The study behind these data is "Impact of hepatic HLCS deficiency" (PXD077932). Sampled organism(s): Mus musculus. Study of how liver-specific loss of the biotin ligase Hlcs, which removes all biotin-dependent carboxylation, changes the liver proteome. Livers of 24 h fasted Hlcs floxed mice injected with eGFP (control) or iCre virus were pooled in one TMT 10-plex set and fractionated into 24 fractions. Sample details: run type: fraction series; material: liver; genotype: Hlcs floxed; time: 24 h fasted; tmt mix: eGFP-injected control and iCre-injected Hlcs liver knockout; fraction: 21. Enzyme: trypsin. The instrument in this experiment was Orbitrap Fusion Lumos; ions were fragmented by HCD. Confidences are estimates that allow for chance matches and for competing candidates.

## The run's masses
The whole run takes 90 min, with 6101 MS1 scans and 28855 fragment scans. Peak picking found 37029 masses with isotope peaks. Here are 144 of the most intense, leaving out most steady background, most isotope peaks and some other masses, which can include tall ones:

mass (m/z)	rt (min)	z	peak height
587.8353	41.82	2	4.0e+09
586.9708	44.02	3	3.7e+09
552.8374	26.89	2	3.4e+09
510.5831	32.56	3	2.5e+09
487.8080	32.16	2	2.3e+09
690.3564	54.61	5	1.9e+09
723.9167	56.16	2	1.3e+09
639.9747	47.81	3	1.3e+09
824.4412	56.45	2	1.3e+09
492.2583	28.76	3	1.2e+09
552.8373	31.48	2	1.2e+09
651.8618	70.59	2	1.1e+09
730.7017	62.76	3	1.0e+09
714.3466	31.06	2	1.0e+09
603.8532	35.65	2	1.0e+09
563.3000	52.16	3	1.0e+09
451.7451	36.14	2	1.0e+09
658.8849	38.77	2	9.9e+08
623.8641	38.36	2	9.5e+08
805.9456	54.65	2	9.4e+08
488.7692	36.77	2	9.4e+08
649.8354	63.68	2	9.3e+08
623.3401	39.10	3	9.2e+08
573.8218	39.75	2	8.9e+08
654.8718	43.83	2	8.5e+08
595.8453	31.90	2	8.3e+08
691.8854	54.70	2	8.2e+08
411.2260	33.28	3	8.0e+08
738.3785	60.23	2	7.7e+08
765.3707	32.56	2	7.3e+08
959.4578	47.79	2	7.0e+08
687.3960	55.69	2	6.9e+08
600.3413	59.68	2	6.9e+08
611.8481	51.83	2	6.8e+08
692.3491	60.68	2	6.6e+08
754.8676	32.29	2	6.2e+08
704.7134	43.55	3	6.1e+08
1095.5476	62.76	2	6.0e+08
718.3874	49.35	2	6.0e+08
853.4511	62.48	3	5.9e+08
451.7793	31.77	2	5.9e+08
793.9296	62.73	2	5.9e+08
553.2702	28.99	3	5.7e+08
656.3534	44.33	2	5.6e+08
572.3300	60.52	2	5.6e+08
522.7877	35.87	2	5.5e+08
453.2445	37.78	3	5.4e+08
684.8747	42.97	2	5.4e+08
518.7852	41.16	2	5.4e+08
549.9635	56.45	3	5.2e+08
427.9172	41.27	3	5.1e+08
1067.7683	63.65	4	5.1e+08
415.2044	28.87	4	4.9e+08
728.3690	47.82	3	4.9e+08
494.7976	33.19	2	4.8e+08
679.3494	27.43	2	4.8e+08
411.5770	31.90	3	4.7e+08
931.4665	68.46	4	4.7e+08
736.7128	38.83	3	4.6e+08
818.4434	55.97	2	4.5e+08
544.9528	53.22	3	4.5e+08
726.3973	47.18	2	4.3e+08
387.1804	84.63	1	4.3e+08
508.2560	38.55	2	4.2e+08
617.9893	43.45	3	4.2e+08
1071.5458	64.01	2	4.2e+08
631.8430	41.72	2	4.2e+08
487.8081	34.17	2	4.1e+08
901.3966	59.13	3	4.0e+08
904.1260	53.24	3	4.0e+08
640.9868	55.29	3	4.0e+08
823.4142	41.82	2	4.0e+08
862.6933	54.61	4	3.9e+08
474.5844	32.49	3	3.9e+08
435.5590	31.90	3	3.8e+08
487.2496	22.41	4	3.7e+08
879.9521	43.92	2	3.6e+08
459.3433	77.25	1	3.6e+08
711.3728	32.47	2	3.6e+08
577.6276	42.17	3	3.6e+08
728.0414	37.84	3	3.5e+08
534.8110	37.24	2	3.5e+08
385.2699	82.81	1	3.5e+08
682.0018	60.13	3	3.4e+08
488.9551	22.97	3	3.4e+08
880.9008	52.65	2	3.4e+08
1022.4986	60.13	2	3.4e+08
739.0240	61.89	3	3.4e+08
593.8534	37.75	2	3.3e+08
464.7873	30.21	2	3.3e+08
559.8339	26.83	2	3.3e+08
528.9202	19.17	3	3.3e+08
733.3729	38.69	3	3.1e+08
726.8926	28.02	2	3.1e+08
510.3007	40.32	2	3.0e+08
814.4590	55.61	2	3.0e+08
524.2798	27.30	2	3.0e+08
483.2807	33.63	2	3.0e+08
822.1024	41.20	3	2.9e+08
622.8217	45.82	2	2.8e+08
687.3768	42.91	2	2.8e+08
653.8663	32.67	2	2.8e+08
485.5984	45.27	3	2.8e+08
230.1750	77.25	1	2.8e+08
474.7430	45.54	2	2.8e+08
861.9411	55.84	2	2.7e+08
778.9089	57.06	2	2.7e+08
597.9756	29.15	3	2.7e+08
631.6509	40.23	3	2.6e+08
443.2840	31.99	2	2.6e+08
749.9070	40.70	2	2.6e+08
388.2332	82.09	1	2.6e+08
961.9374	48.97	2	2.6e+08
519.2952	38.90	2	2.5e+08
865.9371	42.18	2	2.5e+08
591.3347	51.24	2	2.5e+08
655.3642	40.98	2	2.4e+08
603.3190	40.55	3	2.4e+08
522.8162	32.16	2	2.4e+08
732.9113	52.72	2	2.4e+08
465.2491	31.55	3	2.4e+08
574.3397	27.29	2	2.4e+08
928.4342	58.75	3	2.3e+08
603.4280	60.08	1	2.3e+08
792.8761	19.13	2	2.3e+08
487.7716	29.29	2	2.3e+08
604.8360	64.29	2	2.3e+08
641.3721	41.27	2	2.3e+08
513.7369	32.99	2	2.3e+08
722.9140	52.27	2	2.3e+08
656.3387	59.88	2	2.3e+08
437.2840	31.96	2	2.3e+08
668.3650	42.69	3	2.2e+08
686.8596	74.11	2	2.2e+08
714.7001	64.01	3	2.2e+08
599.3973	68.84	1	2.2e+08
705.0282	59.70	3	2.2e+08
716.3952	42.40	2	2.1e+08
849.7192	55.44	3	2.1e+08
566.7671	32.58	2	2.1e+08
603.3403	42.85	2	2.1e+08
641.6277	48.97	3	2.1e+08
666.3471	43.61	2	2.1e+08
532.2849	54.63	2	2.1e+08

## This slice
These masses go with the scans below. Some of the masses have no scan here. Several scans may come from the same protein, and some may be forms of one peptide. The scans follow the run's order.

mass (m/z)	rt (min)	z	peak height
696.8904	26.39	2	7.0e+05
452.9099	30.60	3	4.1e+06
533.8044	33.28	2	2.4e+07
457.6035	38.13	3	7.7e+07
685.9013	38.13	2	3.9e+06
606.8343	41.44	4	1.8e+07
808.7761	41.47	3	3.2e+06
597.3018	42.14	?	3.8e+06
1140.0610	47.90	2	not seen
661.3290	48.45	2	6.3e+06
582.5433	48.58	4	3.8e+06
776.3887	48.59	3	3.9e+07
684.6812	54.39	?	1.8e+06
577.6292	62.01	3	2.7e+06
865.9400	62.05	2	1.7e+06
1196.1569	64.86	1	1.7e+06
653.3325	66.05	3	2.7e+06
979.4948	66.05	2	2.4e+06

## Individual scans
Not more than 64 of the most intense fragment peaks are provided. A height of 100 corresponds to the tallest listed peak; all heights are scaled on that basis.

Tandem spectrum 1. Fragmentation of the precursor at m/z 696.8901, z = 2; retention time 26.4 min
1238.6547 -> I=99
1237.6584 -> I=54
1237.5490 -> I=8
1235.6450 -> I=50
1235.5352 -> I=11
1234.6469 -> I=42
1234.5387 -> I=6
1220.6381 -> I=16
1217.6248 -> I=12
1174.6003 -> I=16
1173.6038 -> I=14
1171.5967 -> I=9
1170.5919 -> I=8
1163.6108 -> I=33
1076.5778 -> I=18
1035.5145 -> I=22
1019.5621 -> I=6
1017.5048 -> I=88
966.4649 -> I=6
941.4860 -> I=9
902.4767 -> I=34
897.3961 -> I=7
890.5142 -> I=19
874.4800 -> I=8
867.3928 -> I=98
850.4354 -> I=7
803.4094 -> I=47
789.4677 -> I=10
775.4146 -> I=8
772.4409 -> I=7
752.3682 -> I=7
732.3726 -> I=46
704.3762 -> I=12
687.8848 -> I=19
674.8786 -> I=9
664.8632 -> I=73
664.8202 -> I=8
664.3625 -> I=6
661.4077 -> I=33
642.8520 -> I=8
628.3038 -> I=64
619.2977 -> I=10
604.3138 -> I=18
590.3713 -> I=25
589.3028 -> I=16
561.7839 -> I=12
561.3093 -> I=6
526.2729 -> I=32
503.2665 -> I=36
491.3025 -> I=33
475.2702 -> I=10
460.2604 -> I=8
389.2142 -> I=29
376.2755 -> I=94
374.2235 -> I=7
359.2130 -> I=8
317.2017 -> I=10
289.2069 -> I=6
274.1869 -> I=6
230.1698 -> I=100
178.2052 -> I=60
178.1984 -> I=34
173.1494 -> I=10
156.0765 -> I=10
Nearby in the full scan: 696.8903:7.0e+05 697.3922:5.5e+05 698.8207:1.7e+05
Likeliest peptide: (+229.16)-SGETQAVDK(+229.16)
Estimated confidence: almost certain, 99%
Source protein: FMR1-interacting protein NUFIP2 (Nufip2, Q5F2E7)
Ions assigned:
- whole tag, 230.1698
- a1, 289.2069
- b1, 317.2017
- b2, 374.2235
- y1, 376.2755
- a3, 475.2702
- y2, 491.3025
- b3, 503.2665
- y3, 590.3713
- b4, 604.3138
- y4, 661.4077
- precursor-H2O²⁺, 687.8848
- a5, 704.3762
- b5, 732.3726
- y5-NH3, 772.4409
- a6, 775.4146
- y5, 789.4677
- b6, 803.4094
- a7, 874.4800
- y6, 890.5142
- b7, 902.4767
- b8, 1017.5048
- y7, 1019.5621
- y8, 1076.5778

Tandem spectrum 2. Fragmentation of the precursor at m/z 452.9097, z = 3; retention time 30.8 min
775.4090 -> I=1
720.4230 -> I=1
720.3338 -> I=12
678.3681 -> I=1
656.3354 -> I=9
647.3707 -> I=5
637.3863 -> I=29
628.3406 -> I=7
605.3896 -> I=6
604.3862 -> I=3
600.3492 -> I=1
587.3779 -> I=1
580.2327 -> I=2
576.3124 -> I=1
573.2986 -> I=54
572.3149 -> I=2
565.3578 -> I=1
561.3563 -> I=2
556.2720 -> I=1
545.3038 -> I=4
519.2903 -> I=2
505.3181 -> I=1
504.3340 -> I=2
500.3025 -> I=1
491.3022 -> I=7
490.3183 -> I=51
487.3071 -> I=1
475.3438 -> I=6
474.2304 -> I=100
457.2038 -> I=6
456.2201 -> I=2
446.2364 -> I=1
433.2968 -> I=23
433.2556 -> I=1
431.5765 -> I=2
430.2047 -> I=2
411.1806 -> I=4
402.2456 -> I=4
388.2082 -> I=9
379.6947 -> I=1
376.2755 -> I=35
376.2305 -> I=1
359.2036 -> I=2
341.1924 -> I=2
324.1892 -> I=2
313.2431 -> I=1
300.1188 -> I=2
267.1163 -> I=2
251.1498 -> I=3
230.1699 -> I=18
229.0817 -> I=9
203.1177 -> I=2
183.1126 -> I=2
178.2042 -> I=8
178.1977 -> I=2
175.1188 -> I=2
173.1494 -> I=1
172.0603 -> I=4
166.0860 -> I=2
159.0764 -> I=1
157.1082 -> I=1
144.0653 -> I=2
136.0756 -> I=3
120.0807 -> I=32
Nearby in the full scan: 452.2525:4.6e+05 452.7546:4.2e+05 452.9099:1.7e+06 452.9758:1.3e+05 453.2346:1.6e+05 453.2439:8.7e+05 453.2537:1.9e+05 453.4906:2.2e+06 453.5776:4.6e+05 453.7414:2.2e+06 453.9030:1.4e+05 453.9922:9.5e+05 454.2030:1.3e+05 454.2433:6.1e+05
Likeliest peptide: RTTDVM(+15.99)FGGK(+229.16)
Estimated confidence: almost certain, 99%
Source protein: S-adenosylhomocysteine hydrolase-like protein 1 (Ahcyl1, Q80SW1)
Ions assigned:
- immonium F, 120.0807
- whole tag, 230.1699
- b3-H2O, 341.1924
- b3, 359.2036
- y1, 376.2755
- precursor-CH4SO³⁺, 431.5765
- y2, 433.2968
- a4, 446.2364
- b4-H2O, 456.2201
- b4-NH3, 457.2038
- b4, 474.2304
- y3, 490.3183
- a5, 545.3038
- b5-NH3, 556.2720
- b5, 573.2986
- y4, 637.3863
- b6-CH4SO, 656.3354
- b6, 720.3338
- y5-CH4SO, 720.4230

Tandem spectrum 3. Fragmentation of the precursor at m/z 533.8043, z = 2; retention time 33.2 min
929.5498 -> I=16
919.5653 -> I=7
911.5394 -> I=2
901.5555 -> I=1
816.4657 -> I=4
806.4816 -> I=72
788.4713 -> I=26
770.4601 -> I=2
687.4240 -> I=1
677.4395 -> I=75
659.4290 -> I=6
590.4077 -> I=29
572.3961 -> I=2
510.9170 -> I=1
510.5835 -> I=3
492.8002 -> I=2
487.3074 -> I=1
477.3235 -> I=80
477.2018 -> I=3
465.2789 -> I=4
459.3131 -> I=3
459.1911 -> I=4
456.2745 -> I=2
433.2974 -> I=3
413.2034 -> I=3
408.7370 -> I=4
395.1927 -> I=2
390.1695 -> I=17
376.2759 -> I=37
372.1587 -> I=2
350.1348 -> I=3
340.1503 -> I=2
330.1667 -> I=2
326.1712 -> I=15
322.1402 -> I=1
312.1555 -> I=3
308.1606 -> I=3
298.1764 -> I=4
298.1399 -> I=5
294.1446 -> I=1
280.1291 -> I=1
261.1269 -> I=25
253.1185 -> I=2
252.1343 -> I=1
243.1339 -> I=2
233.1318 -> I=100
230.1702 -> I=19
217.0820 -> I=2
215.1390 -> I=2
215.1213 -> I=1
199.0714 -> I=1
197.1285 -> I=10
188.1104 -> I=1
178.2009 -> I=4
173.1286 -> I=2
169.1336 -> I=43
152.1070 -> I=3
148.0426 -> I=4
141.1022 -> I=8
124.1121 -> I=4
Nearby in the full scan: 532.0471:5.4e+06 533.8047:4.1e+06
Likeliest peptide: M(+15.99)IESLTK(+229.16)
Estimated confidence: almost certain, 99%
Source protein: RuvB-like 2 (Ruvbl2, Q9WTM5)
Ions assigned:
- b2-CH4SO, 197.1285
- int(ES-H2O), 199.0714
- int(LT), 215.1390
- int(ES), 217.0820
- whole tag, 230.1702
- a2, 233.1318
- int(IE), 243.1339
- b2, 261.1269
- int(IES-H2O), 312.1555
- b3-CH4SO, 326.1712
- int(IES), 330.1667
- b3-H2O, 372.1587
- y1, 376.2759
- b3, 390.1695
- b4-CH4SO, 413.2034
- b4-H2O, 459.1911
- y2-H2O, 459.3131
- b4, 477.2018
- y2, 477.3235
- y3-H2O, 572.3961
- y3, 590.4077
- y4-H2O, 659.4290
- y4, 677.4395
- y5-H2O, 788.4713
- y5, 806.4816
- y6-H2O, 901.5555
- y6, 919.5653

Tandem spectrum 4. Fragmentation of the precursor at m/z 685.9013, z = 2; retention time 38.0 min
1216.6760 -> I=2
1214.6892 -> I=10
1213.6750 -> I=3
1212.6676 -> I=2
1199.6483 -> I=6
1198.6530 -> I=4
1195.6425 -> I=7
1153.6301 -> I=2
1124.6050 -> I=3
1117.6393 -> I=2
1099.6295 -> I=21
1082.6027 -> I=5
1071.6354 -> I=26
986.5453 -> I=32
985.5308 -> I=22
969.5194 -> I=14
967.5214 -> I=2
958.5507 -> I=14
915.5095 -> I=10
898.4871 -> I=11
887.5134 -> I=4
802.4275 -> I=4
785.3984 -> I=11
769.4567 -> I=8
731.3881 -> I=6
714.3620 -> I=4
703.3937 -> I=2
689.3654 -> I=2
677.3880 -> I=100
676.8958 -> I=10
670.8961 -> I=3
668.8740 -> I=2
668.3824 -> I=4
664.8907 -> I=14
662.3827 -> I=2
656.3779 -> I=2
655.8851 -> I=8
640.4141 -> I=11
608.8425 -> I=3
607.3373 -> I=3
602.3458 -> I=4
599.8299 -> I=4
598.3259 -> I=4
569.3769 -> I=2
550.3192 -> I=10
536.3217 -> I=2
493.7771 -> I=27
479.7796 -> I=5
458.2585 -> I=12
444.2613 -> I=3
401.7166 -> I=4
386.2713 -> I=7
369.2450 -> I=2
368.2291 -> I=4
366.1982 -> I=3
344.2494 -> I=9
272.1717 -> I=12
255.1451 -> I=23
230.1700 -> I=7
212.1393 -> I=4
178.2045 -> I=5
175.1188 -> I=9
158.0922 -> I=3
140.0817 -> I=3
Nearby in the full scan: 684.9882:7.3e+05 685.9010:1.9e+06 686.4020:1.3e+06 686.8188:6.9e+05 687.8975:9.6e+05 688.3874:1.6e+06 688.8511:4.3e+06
Likeliest peptide: (+229.16)-RSEEALALPR
Estimated confidence: almost certain, 99%
Source protein: Bifunctional epoxide hydrolase 2 (Ephx2, P34914)
Ions assigned:
- y1-NH3, 158.0922
- y1, 175.1188
- whole tag, 230.1700
- y2-NH3, 255.1451
- y2, 272.1717
- y3-NH3, 368.2291
- b1, 386.2713
- b5²⁺, 401.7166
- b6²⁺, 458.2585
- b7²⁺, 493.7771
- b8²⁺, 550.3192
- y5, 569.3769
- b3, 602.3458
- y6, 640.4141
- precursor-H2O²⁺, 676.8958
- precursor-NH3²⁺, 677.3880
- a4, 703.3937
- b4-NH3, 714.3620
- b4, 731.3881
- y7, 769.4567
- b5-NH3, 785.3984
- b5, 802.4275
- a6, 887.5134
- b6, 915.5095
- a7, 958.5507
- y9-H2O, 967.5214
- b7-NH3, 969.5194
- y9, 985.5308
- b7, 986.5453
- a8, 1071.6354
- b8-NH3, 1082.6027
- b8, 1099.6295

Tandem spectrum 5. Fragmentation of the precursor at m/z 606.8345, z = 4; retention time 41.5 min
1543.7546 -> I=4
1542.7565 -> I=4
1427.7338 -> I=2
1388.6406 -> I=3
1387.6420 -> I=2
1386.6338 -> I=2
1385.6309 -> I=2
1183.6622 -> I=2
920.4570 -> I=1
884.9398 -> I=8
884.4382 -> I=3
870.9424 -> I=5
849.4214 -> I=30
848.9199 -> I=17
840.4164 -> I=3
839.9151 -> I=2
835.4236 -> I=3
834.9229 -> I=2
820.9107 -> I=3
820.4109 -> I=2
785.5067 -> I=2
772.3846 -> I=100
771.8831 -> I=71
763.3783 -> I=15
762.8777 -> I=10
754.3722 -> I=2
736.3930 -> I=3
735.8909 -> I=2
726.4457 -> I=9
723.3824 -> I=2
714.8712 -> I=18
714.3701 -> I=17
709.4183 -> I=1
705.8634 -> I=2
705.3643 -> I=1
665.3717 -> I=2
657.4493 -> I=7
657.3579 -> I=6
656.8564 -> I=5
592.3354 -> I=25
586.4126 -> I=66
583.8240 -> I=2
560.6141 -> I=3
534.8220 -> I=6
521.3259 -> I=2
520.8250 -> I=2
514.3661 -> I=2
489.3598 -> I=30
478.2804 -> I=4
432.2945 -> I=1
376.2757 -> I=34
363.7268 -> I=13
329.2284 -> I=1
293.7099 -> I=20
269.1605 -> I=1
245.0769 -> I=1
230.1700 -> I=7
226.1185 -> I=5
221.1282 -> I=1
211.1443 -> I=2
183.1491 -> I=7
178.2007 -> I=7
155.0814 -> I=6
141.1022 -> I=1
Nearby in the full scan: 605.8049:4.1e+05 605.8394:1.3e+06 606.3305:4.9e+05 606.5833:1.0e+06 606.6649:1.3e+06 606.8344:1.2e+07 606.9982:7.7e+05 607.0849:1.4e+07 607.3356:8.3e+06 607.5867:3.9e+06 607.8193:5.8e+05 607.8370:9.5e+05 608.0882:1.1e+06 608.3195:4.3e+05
Likeliest peptide: RK(+229.16)PDQTLDEDDPGAAPLK(+229.16)
Estimated confidence: almost certain, 99%
Source protein: Basigin (Bsg, P18572)
Ions assigned:
- int(PG), 155.0814
- int(PL-CO), 183.1491
- int(PL), 211.1443
- int(PGA), 226.1185
- whole tag, 230.1700
- int(DE), 245.0769
- y3²⁺, 293.7099
- y4²⁺, 329.2284
- b4²⁺, 363.7268
- y1, 376.2757
- b6²⁺, 478.2804
- y2, 489.3598
- b2, 514.3661
- b7²⁺, 534.8220
- b8-NH3²⁺, 583.8240
- y3, 586.4126
- b8²⁺, 592.3354
- b9²⁺, 656.8564
- b9²⁺ 13C, 657.3579
- y4, 657.4493
- b10-H2O²⁺, 705.3643
- b10-NH3²⁺, 705.8634
- b4-NH3, 709.4183
- b10²⁺, 714.3701
- b10²⁺ 13C, 714.8712
- b4, 726.4457
- b11-H2O²⁺, 762.8777
- b11-H2O²⁺ 13C, 763.3783
- b11²⁺, 771.8831
- b11²⁺ 13C, 772.3846
- y6, 785.5067
- b12²⁺, 820.4109
- b13-H2O²⁺, 839.9151
- b13-H2O²⁺ 13C, 840.4164
- b13²⁺, 848.9199
- b13²⁺ 13C, 849.4214
- b14²⁺, 884.4382
- b8, 1183.6622
- b10, 1427.7338
- b11, 1542.7565
- b11 13C, 1543.7546

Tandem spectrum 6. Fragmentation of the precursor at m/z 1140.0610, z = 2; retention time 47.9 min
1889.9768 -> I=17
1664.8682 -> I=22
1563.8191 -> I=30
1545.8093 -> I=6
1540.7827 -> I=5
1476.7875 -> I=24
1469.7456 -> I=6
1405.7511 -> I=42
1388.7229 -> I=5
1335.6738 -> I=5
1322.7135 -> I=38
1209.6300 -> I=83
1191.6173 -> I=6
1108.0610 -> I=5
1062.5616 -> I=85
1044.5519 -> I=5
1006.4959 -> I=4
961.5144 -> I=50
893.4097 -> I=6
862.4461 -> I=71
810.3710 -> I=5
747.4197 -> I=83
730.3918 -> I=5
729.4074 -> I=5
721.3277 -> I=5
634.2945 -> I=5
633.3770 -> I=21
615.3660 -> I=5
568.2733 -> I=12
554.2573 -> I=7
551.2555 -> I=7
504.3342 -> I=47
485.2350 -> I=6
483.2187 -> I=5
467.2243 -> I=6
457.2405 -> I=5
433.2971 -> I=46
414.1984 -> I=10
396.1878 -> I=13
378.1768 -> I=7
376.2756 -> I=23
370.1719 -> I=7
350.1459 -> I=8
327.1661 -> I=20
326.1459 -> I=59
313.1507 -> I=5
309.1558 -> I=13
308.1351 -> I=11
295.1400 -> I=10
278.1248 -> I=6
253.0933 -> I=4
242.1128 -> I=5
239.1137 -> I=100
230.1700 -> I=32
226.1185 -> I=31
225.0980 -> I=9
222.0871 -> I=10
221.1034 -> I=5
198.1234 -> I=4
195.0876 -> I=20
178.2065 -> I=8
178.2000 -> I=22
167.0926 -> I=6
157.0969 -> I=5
Likeliest peptide: THSPQTSAM(+15.99)LFTVDNEAGK(+229.16)
Estimated confidence: almost certain, 99%
Source protein: Alanine--tRNA ligase, cytoplasmic (Aars1, Q8BGQ7)
Ions assigned:
- int(PQ-CO), 198.1234
- b2-H2O, 221.1034
- int(HS), 225.0980
- int(PQ), 226.1185
- whole tag, 230.1700
- b2, 239.1137
- int(SPQ-H2O), 295.1400
- b3-H2O, 308.1351
- int(PQT-H2O), 309.1558
- int(SPQ), 313.1507
- b3, 326.1459
- int(PQT), 327.1661
- y1, 376.2756
- int(SPQT), 414.1984
- y2, 433.2971
- int(PQTSA), 485.2350
- y3, 504.3342
- b5, 551.2555
- y4-H2O, 615.3660
- y4, 633.3770
- b6-H2O, 634.2945
- b7-H2O, 721.3277
- y5-H2O, 729.4074
- y5-NH3, 730.3918
- y5, 747.4197
- b8, 810.3710
- y6, 862.4461
- b9-CH4SO, 893.4097
- y7, 961.5144
- b10-CH4SO, 1006.4959
- y8-H2O, 1044.5519
- y8, 1062.5616
- precursor-CH4SO²⁺, 1108.0610
- y9-H2O, 1191.6173
- y9, 1209.6300
- y10, 1322.7135
- y11-CH4SO, 1405.7511
- y11, 1469.7456
- y12-CH4SO, 1476.7875
- y12, 1540.7827
- y13-CH4SO, 1563.8191
- y14-CH4SO, 1664.8682
- y16-CH4SO, 1889.9768

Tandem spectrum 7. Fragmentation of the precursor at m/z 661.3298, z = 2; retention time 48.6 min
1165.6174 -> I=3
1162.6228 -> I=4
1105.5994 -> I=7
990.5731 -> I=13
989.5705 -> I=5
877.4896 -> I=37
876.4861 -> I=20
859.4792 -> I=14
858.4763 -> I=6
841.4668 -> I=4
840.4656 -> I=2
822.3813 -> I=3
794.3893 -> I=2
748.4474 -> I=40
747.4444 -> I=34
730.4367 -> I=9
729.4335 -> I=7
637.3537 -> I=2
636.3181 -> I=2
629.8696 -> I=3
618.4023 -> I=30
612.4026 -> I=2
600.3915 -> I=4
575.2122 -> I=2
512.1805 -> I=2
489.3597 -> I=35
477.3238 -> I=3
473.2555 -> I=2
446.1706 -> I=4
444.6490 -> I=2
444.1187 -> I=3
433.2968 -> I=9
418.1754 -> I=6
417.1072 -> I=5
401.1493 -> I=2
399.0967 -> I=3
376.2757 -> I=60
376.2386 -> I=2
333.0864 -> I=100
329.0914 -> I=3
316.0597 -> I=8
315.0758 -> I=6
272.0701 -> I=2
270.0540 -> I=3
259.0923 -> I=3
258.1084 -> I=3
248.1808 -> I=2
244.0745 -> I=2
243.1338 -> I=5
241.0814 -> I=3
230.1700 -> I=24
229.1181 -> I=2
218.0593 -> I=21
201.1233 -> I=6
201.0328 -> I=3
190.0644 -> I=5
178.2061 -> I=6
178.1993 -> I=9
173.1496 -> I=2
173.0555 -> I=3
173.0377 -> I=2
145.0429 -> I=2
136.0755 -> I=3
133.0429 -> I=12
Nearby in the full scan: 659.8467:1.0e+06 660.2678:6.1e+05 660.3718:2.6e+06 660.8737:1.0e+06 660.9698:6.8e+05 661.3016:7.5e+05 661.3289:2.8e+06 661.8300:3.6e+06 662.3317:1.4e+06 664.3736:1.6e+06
Likeliest peptide: C(+57.02)GDLEEELK(+229.16)
Estimated confidence: almost certain, 99%
Source protein: Tropomyosin beta chain (Tpm2, P58774) (or a close relative)
Ions assigned:
- a1, 133.0429
- int(GD), 173.0555
- a2, 190.0644
- int(DL-CO), 201.1233
- b2, 218.0593
- int(DL), 229.1181
- whole tag, 230.1700
- int(EE-H2O), 241.0814
- int(LE), 243.1338
- int(EE), 259.0923
- b3-H2O, 315.0758
- b3, 333.0864
- y1, 376.2757
- a4, 418.1754
- b4, 446.1706
- y2, 489.3597
- b5, 575.2122
- y3-H2O, 600.3915
- y3, 618.4023
- y4-H2O, 729.4335
- y4, 747.4444
- y5-H2O, 858.4763
- y5, 876.4861
- y6, 989.5705

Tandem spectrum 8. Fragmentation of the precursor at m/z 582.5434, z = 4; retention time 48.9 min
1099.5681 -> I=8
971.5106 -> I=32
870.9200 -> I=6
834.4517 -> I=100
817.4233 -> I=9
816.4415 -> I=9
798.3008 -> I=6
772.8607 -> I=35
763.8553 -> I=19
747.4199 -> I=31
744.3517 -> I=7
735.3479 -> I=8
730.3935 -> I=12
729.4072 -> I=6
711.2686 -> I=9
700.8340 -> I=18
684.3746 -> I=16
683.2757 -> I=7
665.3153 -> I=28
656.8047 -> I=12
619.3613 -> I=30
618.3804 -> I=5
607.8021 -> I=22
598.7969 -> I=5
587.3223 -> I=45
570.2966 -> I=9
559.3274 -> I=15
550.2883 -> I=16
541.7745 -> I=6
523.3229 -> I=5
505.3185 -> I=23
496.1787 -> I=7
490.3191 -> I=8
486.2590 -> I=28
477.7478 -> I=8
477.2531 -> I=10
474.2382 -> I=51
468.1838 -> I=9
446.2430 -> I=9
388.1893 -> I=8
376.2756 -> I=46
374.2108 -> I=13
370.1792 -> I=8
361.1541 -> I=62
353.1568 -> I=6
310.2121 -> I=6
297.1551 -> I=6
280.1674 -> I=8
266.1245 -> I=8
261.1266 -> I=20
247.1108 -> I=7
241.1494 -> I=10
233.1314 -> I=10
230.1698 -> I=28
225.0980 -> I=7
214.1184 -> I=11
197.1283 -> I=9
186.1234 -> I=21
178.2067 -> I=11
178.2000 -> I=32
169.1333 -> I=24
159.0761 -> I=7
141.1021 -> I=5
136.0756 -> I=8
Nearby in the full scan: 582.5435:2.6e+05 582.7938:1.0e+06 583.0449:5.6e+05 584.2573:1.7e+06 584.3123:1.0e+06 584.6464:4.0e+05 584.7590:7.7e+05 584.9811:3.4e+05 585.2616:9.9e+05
Likeliest peptide: NVM(+15.99)LLPVGSADDGAHSQNEK(+229.16)
Estimated confidence: almost certain, 99%
Source protein: Cytosolic non-specific dipeptidase (Cndp2, Q9D1A2)
Ions assigned:
- int(SA), 159.0761
- int(PV-CO), 169.1333
- a2, 186.1234
- int(PV), 197.1283
- b2, 214.1184
- int(HS), 225.0980
- whole tag, 230.1698
- int(M(+15.99)L-CO), 233.1314
- int(VM(+15.99)), 247.1108
- int(M(+15.99)L), 261.1266
- int(GAH), 266.1245
- b3-CH4SO, 297.1551
- int(LPV), 310.2121
- int(HSQ), 353.1568
- b3, 361.1541
- y4²⁺, 374.2108
- y1, 376.2756
- a4, 446.2430
- b4, 474.2382
- y6-H2O²⁺, 477.2531
- y6-NH3²⁺, 477.7478
- y6²⁺, 486.2590
- y2, 505.3185
- b5-CH4SO, 523.3229
- y8-NH3²⁺, 541.7745
- y8²⁺, 550.2883
- a5, 559.3274
- b5-NH3, 570.2966
- b5, 587.3223
- y9-H2O²⁺, 598.7969
- y9²⁺, 607.8021
- y3, 619.3613
- y10-NH3²⁺, 656.8047
- y10²⁺, 665.3153
- b6, 684.3746
- y11²⁺, 700.8340
- y4-H2O, 729.4072
- y4-NH3, 730.3935
- y12-H2O²⁺, 735.3479
- y12²⁺, 744.3517
- y4, 747.4199
- y13-H2O²⁺, 763.8553
- y13²⁺, 772.8607
- y5-H2O, 816.4415
- y5-NH3, 817.4233
- y5, 834.4517
- y15²⁺, 870.9200
- y6, 971.5106
- y8, 1099.5681

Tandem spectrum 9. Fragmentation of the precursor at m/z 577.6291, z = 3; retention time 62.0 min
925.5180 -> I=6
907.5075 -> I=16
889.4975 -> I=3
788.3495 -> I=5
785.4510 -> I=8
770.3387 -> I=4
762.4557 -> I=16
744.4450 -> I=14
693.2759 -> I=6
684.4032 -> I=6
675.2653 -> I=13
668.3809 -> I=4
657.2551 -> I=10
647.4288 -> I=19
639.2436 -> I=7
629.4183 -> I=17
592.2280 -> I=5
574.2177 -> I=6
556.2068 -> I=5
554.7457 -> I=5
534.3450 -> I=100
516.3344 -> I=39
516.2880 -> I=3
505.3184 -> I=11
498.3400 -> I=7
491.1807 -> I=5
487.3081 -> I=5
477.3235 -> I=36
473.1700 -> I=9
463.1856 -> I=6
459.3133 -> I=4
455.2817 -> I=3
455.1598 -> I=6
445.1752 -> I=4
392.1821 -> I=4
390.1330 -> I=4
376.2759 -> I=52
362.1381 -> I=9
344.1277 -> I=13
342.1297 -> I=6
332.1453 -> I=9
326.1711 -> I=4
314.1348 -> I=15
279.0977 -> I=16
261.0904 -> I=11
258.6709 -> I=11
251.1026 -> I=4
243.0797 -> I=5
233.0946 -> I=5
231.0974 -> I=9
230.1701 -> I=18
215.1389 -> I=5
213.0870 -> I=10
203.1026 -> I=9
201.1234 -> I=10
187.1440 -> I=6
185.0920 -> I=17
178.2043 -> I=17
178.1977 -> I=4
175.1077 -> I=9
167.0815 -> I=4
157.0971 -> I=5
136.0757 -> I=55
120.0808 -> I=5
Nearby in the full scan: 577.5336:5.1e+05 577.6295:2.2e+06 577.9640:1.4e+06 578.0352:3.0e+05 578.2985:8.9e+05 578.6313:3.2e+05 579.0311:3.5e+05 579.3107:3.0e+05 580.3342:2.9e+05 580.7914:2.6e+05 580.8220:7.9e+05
Likeliest peptide: TTEMETIYDLGTK(+229.16)
Estimated confidence: almost certain, 99%
Source protein: RuvB-like 2 (Ruvbl2, Q9WTM5)
Ions assigned:
- immonium Y, 136.0757
- a2, 175.1077
- b2-H2O, 185.0920
- int(TI-CO), 187.1440
- b2, 203.1026
- int(TE-H2O), 213.0870
- int(TI), 215.1389
- whole tag, 230.1701
- int(TE), 231.0974
- int(EM-CO), 233.0946
- int(EM-H2O), 243.0797
- int(YD-CO), 251.1026
- y3-H2O²⁺, 258.6709
- int(EM), 261.0904
- int(YD), 279.0977
- b3-H2O, 314.1348
- b3, 332.1453
- int(TEM-H2O), 344.1277
- int(TEM), 362.1381
- y1, 376.2759
- int(EME), 390.1330
- int(IYD), 392.1821
- b4-H2O, 445.1752
- y2-H2O, 459.3133
- b4, 463.1856
- y2, 477.3235
- int(TEME), 491.1807
- y3-H2O, 516.3344
- y3, 534.3450
- b5-H2O, 574.2177
- b5, 592.2280
- y4-H2O, 629.4183
- y4, 647.4288
- b6-H2O, 675.2653
- b6, 693.2759
- y5-H2O, 744.4450
- y5, 762.4557
- b7-H2O, 788.3495
- y6-H2O, 907.5075
- y6, 925.5180

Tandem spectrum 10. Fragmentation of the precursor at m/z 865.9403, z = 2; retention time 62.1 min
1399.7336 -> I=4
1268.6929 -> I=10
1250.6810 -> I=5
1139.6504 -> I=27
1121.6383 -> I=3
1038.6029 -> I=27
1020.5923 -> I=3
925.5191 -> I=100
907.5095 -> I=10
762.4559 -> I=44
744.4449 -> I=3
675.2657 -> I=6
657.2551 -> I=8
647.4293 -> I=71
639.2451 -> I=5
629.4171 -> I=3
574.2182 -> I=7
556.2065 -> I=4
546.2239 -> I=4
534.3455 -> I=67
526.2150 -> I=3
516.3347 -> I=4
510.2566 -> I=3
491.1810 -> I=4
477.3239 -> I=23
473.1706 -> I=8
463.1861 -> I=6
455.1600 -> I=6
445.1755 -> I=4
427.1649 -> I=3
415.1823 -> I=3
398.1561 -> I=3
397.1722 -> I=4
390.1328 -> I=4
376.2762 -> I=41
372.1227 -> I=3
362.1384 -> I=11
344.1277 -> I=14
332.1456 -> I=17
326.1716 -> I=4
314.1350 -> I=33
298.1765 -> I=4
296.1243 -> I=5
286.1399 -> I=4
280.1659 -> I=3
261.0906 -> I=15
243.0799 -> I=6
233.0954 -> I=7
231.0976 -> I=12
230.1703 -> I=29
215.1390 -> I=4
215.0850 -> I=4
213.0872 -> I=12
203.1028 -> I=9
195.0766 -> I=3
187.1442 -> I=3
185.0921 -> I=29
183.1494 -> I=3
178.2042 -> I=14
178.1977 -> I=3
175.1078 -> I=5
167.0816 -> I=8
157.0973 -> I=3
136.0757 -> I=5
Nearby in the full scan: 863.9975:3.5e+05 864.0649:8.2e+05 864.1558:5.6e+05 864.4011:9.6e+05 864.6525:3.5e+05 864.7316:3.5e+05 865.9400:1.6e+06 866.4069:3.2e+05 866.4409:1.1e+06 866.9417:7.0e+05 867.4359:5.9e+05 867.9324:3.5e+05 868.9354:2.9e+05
The same neutral mass as scan 9, in a different charge state and at about the same time. Recurring here: that scan's b3, b4, y1, y2, y3, y4, y5 and y6.
Likeliest peptide: TTEMETIYDLGTK(+229.16)
Estimated confidence: almost certain, 99%
Source protein: RuvB-like 2 (Ruvbl2, Q9WTM5)
Ions assigned:
- immonium Y, 136.0757
- a2, 175.1078
- b2-H2O, 185.0921
- int(TI-CO), 187.1442
- b2, 203.1028
- int(TE-H2O), 213.0872
- int(TI), 215.1390
- whole tag, 230.1703
- int(TE), 231.0976
- int(EM-CO), 233.0954
- int(EM-H2O), 243.0799
- int(EM), 261.0906
- int(DLG), 286.1399
- b3-H2O, 314.1350
- b3, 332.1456
- int(TEM-H2O), 344.1277
- int(TEM), 362.1384
- int(EME-H2O), 372.1227
- y1, 376.2762
- int(EME), 390.1328
- b4-H2O, 445.1755
- b4, 463.1861
- y2, 477.3239
- int(TEME), 491.1810
- y3-H2O, 516.3347
- y3, 534.3455
- b5-H2O, 574.2182
- y4-H2O, 629.4171
- y4, 647.4293
- b6-H2O, 675.2657
- y5-H2O, 744.4449
- y5, 762.4559
- y6-H2O, 907.5095
- y6, 925.5191
- y7-H2O, 1020.5923
- y7, 1038.6029
- y8-H2O, 1121.6383
- y8, 1139.6504
- y9-H2O, 1250.6810
- y9, 1268.6929
- y10, 1399.7336

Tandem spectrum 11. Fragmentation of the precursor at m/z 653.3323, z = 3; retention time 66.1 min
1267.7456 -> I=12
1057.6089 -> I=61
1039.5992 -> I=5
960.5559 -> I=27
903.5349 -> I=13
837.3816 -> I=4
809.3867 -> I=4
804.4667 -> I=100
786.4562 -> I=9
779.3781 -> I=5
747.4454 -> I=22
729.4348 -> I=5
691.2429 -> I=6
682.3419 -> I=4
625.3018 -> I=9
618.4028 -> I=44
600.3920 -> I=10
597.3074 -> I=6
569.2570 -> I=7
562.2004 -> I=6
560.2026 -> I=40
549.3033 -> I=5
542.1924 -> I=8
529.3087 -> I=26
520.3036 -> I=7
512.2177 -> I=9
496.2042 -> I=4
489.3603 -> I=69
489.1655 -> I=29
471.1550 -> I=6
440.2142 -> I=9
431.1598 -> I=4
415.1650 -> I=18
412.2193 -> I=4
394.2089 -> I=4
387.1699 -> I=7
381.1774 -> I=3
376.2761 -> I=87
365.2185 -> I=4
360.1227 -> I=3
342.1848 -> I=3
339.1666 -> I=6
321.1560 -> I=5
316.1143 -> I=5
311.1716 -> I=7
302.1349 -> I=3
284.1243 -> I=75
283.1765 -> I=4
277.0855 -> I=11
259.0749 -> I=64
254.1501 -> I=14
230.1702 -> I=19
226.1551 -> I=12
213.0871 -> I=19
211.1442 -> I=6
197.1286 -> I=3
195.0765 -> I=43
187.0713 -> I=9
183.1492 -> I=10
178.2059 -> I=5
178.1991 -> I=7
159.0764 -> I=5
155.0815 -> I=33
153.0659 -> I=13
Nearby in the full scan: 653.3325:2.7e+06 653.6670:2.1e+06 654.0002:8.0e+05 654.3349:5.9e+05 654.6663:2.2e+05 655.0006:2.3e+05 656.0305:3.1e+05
Likeliest peptide: (+42.01)-SM(+15.99)PDAMPLPGVGEELK(+229.16)
Estimated confidence: almost certain, 99%
Source protein: S-adenosylhomocysteine hydrolase-like protein 1 (Ahcyl1, Q80SW1)
Ions assigned:
- int(PG), 155.0815
- int(DA-CO), 159.0764
- int(PL-CO), 183.1492
- int(DA), 187.0713
- int(PL), 211.1442
- b2-CH4SO, 213.0871
- whole tag, 230.1702
- int(PGV), 254.1501
- b2-H2O, 259.0749
- b2, 277.0855
- int(PDA), 284.1243
- int(PGVG), 311.1716
- int(GEE), 316.1143
- int(MPL), 342.1848
- int(M(+15.99)PD), 360.1227
- y4-H2O²⁺, 365.2185
- y1, 376.2761
- int(PDAM), 415.1650
- int(M(+15.99)PDA), 431.1598
- int(PGVGE), 440.2142
- b4-H2O, 471.1550
- b4, 489.1655
- y2, 489.3603
- b5-CH4SO, 496.2042
- int(PDAMP), 512.2177
- y8-H2O²⁺, 520.3036
- y8²⁺, 529.3087
- b5-H2O, 542.1924
- b5, 560.2026
- int(PGVGEE), 569.2570
- y3-H2O, 600.3920
- y3, 618.4028
- int(PDAMPL), 625.3018
- b6, 691.2429
- y4-H2O, 729.4348
- y4, 747.4454
- y5-H2O, 786.4562
- y5, 804.4667
- b8-CH4SO, 837.3816
- y6, 903.5349
- y7, 960.5559
- y8-H2O, 1039.5992
- y8, 1057.6089
- y10, 1267.7456

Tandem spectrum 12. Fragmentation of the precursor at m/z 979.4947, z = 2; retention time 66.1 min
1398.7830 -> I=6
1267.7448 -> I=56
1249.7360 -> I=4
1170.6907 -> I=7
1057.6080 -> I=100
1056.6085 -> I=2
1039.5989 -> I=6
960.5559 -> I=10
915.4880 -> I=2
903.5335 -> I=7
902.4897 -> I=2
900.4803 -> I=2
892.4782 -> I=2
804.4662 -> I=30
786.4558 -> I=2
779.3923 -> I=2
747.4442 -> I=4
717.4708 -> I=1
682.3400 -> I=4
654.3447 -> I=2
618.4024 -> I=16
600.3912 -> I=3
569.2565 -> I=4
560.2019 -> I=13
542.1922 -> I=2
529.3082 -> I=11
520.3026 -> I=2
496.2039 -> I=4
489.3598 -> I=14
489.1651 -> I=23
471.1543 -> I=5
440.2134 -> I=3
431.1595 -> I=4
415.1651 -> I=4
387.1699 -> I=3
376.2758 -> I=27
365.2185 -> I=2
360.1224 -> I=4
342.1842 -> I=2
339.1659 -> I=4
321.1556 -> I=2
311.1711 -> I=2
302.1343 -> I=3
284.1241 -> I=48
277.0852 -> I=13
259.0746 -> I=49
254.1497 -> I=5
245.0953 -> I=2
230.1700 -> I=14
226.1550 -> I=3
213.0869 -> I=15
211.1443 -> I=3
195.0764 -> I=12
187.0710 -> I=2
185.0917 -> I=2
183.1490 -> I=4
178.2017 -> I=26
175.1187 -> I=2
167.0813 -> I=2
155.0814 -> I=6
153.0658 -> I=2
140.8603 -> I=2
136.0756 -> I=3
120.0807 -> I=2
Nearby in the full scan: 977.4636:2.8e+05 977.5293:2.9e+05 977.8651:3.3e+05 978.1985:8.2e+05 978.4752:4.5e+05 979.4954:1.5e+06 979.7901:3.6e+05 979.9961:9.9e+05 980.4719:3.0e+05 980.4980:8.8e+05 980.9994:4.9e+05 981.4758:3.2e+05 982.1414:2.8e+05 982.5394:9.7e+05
The same neutral mass as scan 11, at another charge and at about the same time. Shared peaks include that scan's y3, y4, y5, y6, y7, y8, y8²⁺ and y10.
Likeliest peptide: (+42.01)-SM(+15.99)PDAMPLPGVGEELK(+229.16)
Estimated confidence: almost certain, 99%
Source protein: S-adenosylhomocysteine hydrolase-like protein 1 (Ahcyl1, Q80SW1)
Ions assigned:
- int(PG), 155.0814
- int(PL-CO), 183.1490
- int(DA), 187.0710
- int(PL), 211.1443
- b2-CH4SO, 213.0869
- whole tag, 230.1700
- int(M(+15.99)P), 245.0953
- int(PGV), 254.1497
- b2-H2O, 259.0746
- b2, 277.0852
- int(PDA), 284.1241
- int(PGVG), 311.1711
- int(MPL), 342.1842
- int(M(+15.99)PD), 360.1224
- int(PLPG), 365.2185
- y1, 376.2758
- int(PDAM), 415.1651
- int(M(+15.99)PDA), 431.1595
- int(PGVGE), 440.2134
- b4-H2O, 471.1543
- b4, 489.1651
- y2, 489.3598
- b5-CH4SO, 496.2039
- y8-H2O²⁺, 520.3026
- y8²⁺, 529.3082
- b5-H2O, 542.1922
- b5, 560.2019
- int(PGVGEE), 569.2565
- y3-H2O, 600.3912
- y3, 618.4024
- y4, 747.4442
- y5-H2O, 786.4558
- y5, 804.4662
- y6, 903.5335
- y7, 960.5559
- y8-H2O, 1039.5989
- y8, 1057.6080
- y9, 1170.6907
- y10-H2O, 1249.7360
- y10, 1267.7448
- y11, 1398.7830

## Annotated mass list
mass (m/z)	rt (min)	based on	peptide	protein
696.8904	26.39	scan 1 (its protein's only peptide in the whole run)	(+229.16)-SGETQAVDK(+229.16)	Nufip2 (rests on one peptide)
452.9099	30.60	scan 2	RTTDVM(+15.99)FGGK(+229.16)	Ahcyl1
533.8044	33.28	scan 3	M(+15.99)IESLTK(+229.16)	Ruvbl2
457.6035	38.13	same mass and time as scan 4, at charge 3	(+229.16)-RSEEALALPR	Ephx2
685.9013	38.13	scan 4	(+229.16)-RSEEALALPR	Ephx2
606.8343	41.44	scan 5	RK(+229.16)PDQTLDEDDPGAAPLK(+229.16)	Bsg
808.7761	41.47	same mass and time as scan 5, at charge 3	RK(+229.16)PDQTLDEDDPGAAPLK(+229.16)	Bsg
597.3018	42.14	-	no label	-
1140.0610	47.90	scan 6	THSPQTSAM(+15.99)LFTVDNEAGK(+229.16)	Aars1
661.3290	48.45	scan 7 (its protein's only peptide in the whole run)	C(+57.02)GDLEEELK(+229.16)	Tpm2 (or a close relative) (rests on one peptide)
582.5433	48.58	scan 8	NVM(+15.99)LLPVGSADDGAHSQNEK(+229.16)	Cndp2
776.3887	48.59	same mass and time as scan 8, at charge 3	NVM(+15.99)LLPVGSADDGAHSQNEK(+229.16)	Cndp2
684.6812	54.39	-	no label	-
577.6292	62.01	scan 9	TTEMETIYDLGTK(+229.16)	Ruvbl2
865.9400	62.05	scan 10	TTEMETIYDLGTK(+229.16)	Ruvbl2
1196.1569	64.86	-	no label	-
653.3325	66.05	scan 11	(+42.01)-SM(+15.99)PDAMPLPGVGEELK(+229.16)	Ahcyl1
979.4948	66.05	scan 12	(+42.01)-SM(+15.99)PDAMPLPGVGEELK(+229.16)	Ahcyl1

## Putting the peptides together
- Scans 2, 11 and 12: 2 peptides of S-adenosylhomocysteine hydrolase-like protein 1 (Ahcyl1, Q80SW1). These scans cover residues 2-17 and 303-312 of its 530 residues.
- Scans 3, 9 and 10: 2 peptides of RuvB-like 2 (Ruvbl2, Q9WTM5). These scans cover residues 165-184 of its 463 residues.